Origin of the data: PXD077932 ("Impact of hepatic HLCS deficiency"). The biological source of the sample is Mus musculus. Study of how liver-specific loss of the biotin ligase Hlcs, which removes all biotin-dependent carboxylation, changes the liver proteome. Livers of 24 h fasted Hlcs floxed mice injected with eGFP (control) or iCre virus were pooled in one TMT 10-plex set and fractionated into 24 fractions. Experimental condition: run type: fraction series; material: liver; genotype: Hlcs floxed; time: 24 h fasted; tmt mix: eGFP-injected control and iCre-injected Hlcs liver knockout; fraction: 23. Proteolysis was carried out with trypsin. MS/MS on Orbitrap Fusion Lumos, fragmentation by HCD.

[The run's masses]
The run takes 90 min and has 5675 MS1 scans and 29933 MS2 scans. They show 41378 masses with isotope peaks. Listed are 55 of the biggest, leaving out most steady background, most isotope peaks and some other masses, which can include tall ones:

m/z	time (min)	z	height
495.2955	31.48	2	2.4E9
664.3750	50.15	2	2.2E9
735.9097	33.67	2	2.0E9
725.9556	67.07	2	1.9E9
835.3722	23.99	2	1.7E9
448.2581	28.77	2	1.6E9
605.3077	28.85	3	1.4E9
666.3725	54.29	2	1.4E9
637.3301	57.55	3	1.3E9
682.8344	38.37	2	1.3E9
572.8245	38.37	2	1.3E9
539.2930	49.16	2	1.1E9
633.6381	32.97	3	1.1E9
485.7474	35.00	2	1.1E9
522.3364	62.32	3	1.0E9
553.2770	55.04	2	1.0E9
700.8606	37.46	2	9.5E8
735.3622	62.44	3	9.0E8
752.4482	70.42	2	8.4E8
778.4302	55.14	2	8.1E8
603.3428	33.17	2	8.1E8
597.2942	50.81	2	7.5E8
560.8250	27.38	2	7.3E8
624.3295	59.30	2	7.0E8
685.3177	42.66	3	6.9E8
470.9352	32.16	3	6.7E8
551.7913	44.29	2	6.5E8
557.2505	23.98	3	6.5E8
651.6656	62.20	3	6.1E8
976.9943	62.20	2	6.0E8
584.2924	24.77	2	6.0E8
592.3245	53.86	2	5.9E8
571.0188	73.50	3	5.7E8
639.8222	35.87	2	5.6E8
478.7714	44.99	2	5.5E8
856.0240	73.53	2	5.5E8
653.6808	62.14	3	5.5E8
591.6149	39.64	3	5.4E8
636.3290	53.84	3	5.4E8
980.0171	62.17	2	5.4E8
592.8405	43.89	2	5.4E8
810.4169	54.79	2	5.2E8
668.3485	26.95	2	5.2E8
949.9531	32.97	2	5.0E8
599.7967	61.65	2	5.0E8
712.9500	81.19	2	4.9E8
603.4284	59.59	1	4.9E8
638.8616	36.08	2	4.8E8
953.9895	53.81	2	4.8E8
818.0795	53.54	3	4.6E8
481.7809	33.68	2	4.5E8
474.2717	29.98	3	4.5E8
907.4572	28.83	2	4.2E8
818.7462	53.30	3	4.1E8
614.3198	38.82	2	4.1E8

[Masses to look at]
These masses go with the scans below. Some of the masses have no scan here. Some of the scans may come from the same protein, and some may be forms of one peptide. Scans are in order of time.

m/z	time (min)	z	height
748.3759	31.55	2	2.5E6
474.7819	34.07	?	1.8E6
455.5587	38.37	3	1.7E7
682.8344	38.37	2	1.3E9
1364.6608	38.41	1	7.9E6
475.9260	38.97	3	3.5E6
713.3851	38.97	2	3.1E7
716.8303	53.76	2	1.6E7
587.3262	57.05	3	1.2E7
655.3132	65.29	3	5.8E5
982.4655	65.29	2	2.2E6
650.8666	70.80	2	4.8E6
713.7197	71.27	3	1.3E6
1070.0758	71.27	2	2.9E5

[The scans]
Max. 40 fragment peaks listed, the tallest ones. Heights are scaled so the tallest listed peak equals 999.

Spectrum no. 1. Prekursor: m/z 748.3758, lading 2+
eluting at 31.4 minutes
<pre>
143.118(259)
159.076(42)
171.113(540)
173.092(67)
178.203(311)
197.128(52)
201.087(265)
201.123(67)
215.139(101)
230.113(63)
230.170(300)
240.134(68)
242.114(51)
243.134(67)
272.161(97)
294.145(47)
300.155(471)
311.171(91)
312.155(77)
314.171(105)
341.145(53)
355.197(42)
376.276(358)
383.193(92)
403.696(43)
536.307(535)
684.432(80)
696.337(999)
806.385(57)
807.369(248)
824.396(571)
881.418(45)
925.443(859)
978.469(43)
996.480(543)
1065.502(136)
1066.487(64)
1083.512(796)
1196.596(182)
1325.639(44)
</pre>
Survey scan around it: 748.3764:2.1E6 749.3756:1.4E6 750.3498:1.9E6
Annotation:
143.118,a2
159.076,internal-SA
171.113,b2
173.092,internal-AT
201.087,internal-AE
201.123,internal-LS
215.139,internal-EL-28
230.113,internal-TQ
230.170,cleaved tag
243.134,internal-EL
272.161,a3
300.155,b3
314.171,internal-AEL
376.276,y1
536.307,y2
696.337,y3
806.385,y4-18
807.369,y4-17
824.396,y4
925.443,y5
978.469,y6-18
996.480,y6
1065.502,y7-18
1066.487,y7-17
1083.512,y7
1196.596,y8
1325.639,y9
Candidate peptides: {"VAELSATQC[Carbamidomethyl]C[Carbamidomethyl]K[TMT6plex]": 0.99}
Source protein: DDB1- and CUL4-associated factor 8 (Dcaf8, Q8N7N5)

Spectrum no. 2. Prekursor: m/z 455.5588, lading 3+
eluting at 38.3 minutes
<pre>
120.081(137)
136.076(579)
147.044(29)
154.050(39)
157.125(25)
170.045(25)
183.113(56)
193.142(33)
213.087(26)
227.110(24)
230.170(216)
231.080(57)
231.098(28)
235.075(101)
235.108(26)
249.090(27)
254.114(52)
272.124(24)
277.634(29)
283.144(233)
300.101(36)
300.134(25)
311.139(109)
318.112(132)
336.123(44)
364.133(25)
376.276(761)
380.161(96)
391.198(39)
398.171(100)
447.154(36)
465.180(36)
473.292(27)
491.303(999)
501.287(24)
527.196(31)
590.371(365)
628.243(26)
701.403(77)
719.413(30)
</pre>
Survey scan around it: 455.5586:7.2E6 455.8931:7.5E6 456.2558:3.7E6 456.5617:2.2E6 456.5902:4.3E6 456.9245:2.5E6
Annotation:
120.081,imm(F)
136.076,imm(Y)
213.087,internal-TE-18
230.170,cleaved tag
231.080,internal-M[Oxidation]T-18
231.098,internal-TE
235.075,internal-SM[Oxidation]
235.108,internal-FS
249.090,internal-M[Oxidation]T
283.144,a2
311.139,b2
318.112,internal-SM[Oxidation]T-18
336.123,internal-SM[Oxidation]T
376.276,y1
380.161,b3-18
398.171,b3
473.292,y2-18
491.303,y2
527.196,b4-18
590.371,y3
628.243,b5-18
701.403,y4-18
719.413,y4
Candidate peptides: {"YFSM[Oxidation]TEVDK[TMT6plex]": 0.99}
Source protein: Arginase-1 (Arg1, Q61176)

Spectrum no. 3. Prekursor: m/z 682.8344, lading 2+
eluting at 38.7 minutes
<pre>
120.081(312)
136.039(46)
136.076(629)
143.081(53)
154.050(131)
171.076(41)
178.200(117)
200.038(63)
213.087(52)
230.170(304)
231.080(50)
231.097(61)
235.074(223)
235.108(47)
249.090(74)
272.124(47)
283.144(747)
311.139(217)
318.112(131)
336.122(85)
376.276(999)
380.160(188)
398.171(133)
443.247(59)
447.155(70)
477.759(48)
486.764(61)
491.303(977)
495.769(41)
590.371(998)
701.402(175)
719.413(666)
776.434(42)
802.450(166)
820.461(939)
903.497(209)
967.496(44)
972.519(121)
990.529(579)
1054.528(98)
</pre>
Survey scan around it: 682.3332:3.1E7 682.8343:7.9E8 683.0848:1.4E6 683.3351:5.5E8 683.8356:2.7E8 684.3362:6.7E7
The same neutral mass as scan 2, at another charge and at about the same time. Shared peaks include that scan's b2, b3, y1, y2, y3 and y4.
Annotation:
120.081,imm(F)
136.076,imm(Y)
213.087,internal-TE-18
230.170,cleaved tag
231.080,internal-M[Oxidation]T-18
231.097,internal-TE
235.074,internal-SM[Oxidation]
235.108,internal-FS
249.090,internal-M[Oxidation]T
283.144,a2
311.139,b2
318.112,internal-SM[Oxidation]T-18
336.122,internal-SM[Oxidation]T
376.276,y1
380.160,b3-18
398.171,b3
491.303,y2
590.371,y3
701.402,y4-18
719.413,y4
802.450,y5-18
820.461,y5
903.497,y6-64
967.496,y6
990.529,y7-64
1054.528,y7
Candidate peptides: {"YFSM[Oxidation]TEVDK[TMT6plex]": 0.99}
Source protein: Arginase-1 (Arg1, Q61176)

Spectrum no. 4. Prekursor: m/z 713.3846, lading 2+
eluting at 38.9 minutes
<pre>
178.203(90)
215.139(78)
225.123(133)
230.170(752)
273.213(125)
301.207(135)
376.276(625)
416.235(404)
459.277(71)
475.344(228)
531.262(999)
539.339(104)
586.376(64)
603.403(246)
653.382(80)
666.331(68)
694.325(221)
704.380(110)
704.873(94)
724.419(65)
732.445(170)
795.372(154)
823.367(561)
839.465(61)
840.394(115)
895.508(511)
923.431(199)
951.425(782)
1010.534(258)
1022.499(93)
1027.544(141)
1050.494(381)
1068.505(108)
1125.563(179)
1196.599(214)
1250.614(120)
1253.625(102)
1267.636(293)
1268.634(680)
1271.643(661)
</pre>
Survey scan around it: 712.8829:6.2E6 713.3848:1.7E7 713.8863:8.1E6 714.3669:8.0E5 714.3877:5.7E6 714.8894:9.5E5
Annotation:
230.170,cleaved tag
273.213,a1
301.207,b1
376.276,y1
416.235,b2
475.344,y2
531.262,b3
586.376,y3-17
603.403,y3
666.331,a4
694.325,b4
704.380,precursor-18^2
704.873,precursor-17^2
732.445,y4
795.372,a5
823.367,b5
895.508,y5
923.431,a6
951.425,b6
1010.534,y6
1022.499,a7
1050.494,b7
1125.563,y7
Candidate peptides: {"[TMT6plex]-ADDYEQVK[TMT6plex]": 0.99}
Source protein: V-type proton ATPase subunit d 1 (Atp6v0d1, P51863)

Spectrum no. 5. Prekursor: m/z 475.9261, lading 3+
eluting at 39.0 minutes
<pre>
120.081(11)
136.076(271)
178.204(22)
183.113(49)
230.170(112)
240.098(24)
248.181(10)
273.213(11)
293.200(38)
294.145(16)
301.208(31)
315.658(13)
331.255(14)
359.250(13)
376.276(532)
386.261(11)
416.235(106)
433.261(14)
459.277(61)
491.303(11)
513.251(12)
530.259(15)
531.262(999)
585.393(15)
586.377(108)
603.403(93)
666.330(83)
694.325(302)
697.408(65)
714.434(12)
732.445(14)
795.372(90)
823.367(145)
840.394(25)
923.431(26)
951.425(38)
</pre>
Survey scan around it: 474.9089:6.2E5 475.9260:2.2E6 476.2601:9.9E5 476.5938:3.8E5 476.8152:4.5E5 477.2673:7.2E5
The same neutral mass as scan 4, at another charge and at about the same time. Shared peaks include that scan's b2, b3, b4, b5, b6, y1, y3 and y4.
Annotation:
136.076,imm(Y)
230.170,cleaved tag
273.213,a1
301.208,b1
359.250,y1-17
376.276,y1
416.235,b2
513.251,b3-18
531.262,b3
585.393,y3-18
586.377,y3-17
603.403,y3
666.330,a4
694.325,b4
714.434,y4-18
732.445,y4
795.372,a5
823.367,b5
923.431,a6
951.425,b6
Candidate peptides: {"[TMT6plex]-ADDYEQVK[TMT6plex]": 0.99}
Source protein: V-type proton ATPase subunit d 1 (Atp6v0d1, P51863)

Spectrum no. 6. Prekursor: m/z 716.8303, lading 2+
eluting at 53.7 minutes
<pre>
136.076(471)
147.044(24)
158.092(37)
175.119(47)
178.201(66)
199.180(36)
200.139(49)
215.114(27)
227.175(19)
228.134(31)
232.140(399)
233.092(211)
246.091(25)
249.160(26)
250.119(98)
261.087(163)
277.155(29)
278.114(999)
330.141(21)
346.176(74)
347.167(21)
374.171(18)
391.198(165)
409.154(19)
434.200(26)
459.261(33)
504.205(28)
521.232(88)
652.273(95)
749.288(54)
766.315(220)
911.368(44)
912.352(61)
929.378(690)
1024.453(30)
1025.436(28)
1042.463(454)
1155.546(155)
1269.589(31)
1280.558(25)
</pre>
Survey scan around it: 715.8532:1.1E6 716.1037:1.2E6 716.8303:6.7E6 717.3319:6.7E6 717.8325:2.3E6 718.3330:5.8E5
Annotation:
136.076,imm(Y)
158.092,y1-17
175.119,y1
199.180,internal-II-28
200.139,internal-NI-28
215.114,y2-17
227.175,internal-II
228.134,internal-NI
232.140,y2
246.091,internal-NM
249.160,internal-IY-28
250.119,a2
261.087,b2-17
277.155,internal-IY
278.114,b2
330.141,y3-17
347.167,y3
374.171,b3-17
391.198,b3
409.154,internal-YNM
434.200,y4
504.205,y5-17
521.232,y5
652.273,y6
749.288,y7-17
766.315,y7
911.368,y8-18
912.352,y8-17
929.378,y8
1024.453,y9-18
1025.436,y9-17
1042.463,y9
1155.546,y10
1269.589,y11
Candidate peptides: {"YNIIYNMSSDGR": 0.99}
Source protein: Cytochrome P450 4A14 (Cyp4a14, O35728)

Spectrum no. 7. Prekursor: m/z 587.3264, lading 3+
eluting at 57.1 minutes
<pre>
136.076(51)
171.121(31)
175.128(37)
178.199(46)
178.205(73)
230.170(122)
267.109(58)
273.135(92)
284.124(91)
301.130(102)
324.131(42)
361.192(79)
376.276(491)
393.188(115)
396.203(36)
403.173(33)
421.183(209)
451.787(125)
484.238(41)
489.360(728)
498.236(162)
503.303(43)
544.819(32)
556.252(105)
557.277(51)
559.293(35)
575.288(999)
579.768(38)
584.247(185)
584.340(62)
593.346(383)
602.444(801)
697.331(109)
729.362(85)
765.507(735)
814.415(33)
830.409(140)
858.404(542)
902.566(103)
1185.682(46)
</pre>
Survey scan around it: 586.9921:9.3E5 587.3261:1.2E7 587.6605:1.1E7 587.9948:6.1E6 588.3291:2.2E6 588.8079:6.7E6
Annotation: none made
Candidate peptides: unassigned

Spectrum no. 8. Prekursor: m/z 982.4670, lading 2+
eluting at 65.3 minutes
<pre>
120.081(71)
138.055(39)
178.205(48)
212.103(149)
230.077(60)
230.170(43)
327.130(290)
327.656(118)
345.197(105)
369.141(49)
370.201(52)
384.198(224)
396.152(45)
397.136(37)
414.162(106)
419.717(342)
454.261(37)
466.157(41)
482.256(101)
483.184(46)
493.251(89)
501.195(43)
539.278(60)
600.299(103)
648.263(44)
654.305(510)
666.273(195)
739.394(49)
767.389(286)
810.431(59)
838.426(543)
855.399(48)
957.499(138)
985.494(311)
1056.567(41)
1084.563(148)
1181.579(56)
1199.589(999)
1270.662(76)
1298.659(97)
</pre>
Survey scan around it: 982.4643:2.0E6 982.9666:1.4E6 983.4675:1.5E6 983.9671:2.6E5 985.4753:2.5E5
Annotation:
120.081,imm(F)
212.103,internal-PN
230.077,internal-ND
230.170,cleaved tag
327.130,internal-PND
345.197,b1
414.162,internal-PNDS
454.261,a2
482.256,b2
501.195,internal-PNDSS
539.278,b3
600.299,b9^2
648.263,y6-18
654.305,b4
666.273,y6
739.394,a5
767.389,b5
810.431,a6
838.426,b6
957.499,a7
985.494,b7
1056.567,a8
1084.563,b8
1181.579,b9-18
1199.589,b9
1270.662,a10
1298.659,b10
Candidate peptides: {"[TMT6plex]-DHGDLAFVDVPNDSSF": 0.99}
Source protein: Arginase-1 (Arg1, Q61176)

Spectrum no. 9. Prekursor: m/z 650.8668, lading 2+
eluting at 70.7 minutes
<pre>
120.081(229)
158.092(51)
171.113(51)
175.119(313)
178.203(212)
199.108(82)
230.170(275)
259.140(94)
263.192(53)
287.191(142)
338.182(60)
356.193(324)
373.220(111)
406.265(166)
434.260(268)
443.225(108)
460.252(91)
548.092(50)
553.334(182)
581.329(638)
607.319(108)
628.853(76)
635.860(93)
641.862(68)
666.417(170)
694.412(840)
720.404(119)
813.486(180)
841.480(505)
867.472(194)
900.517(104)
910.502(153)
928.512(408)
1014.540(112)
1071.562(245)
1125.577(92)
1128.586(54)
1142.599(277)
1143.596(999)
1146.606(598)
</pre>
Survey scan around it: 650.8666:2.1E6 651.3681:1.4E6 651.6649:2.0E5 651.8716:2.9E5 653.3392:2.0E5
Annotation:
120.081,imm(F)
158.092,y1-17
171.113,internal-PT-28
175.119,y1
199.108,internal-PT
230.170,cleaved tag
259.140,y2-17
287.191,b1
356.193,y3-17
373.220,y3
406.265,a2
434.260,b2
443.225,y4-17
460.252,y4
553.334,a3
581.329,b3
607.319,y5
641.862,precursor-18^2
666.417,a4
694.412,b4
720.404,y6
813.486,a5
841.480,b5
867.472,y7
900.517,a6
910.502,b6-18
928.512,b6
1014.540,y8
Candidate peptides: {"[TMT6plex]-GFFLFSPTR": 0.99}
Source protein: Cytochrome P450 4A14 (Cyp4a14, O35728)

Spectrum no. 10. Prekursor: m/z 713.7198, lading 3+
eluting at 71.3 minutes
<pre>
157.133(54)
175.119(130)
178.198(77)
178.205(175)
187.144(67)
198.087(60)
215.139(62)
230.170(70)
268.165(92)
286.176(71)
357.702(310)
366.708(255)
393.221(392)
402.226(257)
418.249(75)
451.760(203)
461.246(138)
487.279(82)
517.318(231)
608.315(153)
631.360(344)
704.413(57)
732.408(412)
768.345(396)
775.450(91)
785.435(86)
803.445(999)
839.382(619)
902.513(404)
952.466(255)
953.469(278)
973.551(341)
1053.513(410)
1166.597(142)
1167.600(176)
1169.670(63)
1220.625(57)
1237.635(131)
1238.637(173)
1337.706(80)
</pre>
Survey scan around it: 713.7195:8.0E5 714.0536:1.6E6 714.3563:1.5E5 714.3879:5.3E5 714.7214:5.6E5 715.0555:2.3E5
Annotation:
175.119,y1
187.144,internal-LT-28
215.139,internal-LT
230.170,cleaved tag
268.165,internal-ALT-18
286.176,internal-ALT
418.249,b2
461.246,y4
517.318,b3
608.315,y5
631.360,b4
704.413,a5
732.408,b5
768.345,y6
775.450,a6
785.435,b6-18
803.445,b6
839.382,y7
902.513,b7
952.466,y8
953.469,y8+i
973.551,b8
1053.513,y9
1166.597,y10
1167.600,y10+i
1169.670,b10-18
1237.635,y11
1238.637,y11+i
Candidate peptides: {"[TMT6plex]-STVNTAVALTLAC[Carbamidomethyl]FGTQR": 0.99}
Source protein: Arginase-1 (Arg1, Q61176)

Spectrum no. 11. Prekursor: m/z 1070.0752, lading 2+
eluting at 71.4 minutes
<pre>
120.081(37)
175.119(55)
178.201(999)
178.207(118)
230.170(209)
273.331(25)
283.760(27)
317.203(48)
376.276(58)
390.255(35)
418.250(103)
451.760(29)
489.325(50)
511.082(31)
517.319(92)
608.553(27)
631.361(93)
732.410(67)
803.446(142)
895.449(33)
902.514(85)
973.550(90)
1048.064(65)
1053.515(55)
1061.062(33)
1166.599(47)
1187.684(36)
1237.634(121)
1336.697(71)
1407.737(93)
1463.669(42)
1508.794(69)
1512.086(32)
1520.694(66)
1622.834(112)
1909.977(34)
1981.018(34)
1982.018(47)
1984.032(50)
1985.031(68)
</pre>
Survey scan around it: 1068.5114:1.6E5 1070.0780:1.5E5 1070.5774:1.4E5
Same neutral mass as scan 10, at another charge and at about the same time. Shared peaks include that scan's b5, b6, b7, b8, y1, y9, y10 and y11.
Annotation:
120.081,imm(F)
175.119,y1
230.170,cleaved tag
317.203,b1
390.255,a2
418.250,b2
489.325,a3
517.319,b3
631.361,b4
732.410,b5
803.446,b6
902.514,b7
973.550,b8
1053.515,y9
1061.062,precursor-18^2
1166.599,y10
1187.684,b10
1237.634,y11
1336.697,y12
1407.737,y13
1508.794,y14
1622.834,y15
Candidate peptides: {"[TMT6plex]-STVNTAVALTLAC[Carbamidomethyl]FGTQR": 0.99}
Source protein: Arginase-1 (Arg1, Q61176)

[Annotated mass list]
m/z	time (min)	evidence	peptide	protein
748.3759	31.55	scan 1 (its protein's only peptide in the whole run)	VAELSATQC[Carbamidomethyl]C[Carbamidomethyl]K[TMT6plex]	Dcaf8 (rests on one peptide)
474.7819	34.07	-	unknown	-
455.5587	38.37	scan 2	YFSM[Oxidation]TEVDK[TMT6plex]	Arg1
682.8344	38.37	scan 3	YFSM[Oxidation]TEVDK[TMT6plex]	Arg1
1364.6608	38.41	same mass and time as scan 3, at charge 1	YFSM[Oxidation]TEVDK[TMT6plex]	Arg1
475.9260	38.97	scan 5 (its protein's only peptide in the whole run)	[TMT6plex]-ADDYEQVK[TMT6plex]	Atp6v0d1 (rests on one peptide)
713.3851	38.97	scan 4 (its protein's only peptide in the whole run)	[TMT6plex]-ADDYEQVK[TMT6plex]	Atp6v0d1 (rests on one peptide)
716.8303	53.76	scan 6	YNIIYNMSSDGR	Cyp4a14
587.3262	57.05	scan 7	unknown	-
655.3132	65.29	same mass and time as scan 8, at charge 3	[TMT6plex]-DHGDLAFVDVPNDSSF	Arg1
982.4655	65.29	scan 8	[TMT6plex]-DHGDLAFVDVPNDSSF	Arg1
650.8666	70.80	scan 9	[TMT6plex]-GFFLFSPTR	Cyp4a14
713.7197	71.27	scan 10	[TMT6plex]-STVNTAVALTLAC[Carbamidomethyl]FGTQR	Arg1
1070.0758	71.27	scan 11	[TMT6plex]-STVNTAVALTLAC[Carbamidomethyl]FGTQR	Arg1

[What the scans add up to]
- Scans 2, 3, 8, 10 and 11: 3 peptides of Arginase-1 (Arg1, Q61176). These scans cover residues 49-64, 197-205 and 291-308 of its 323 residues.
- Scans 6 and 9: 2 peptides of Cytochrome P450 4A14 (Cyp4a14, O35728). These scans cover residues 2-10 and 236-247 of its 507 residues.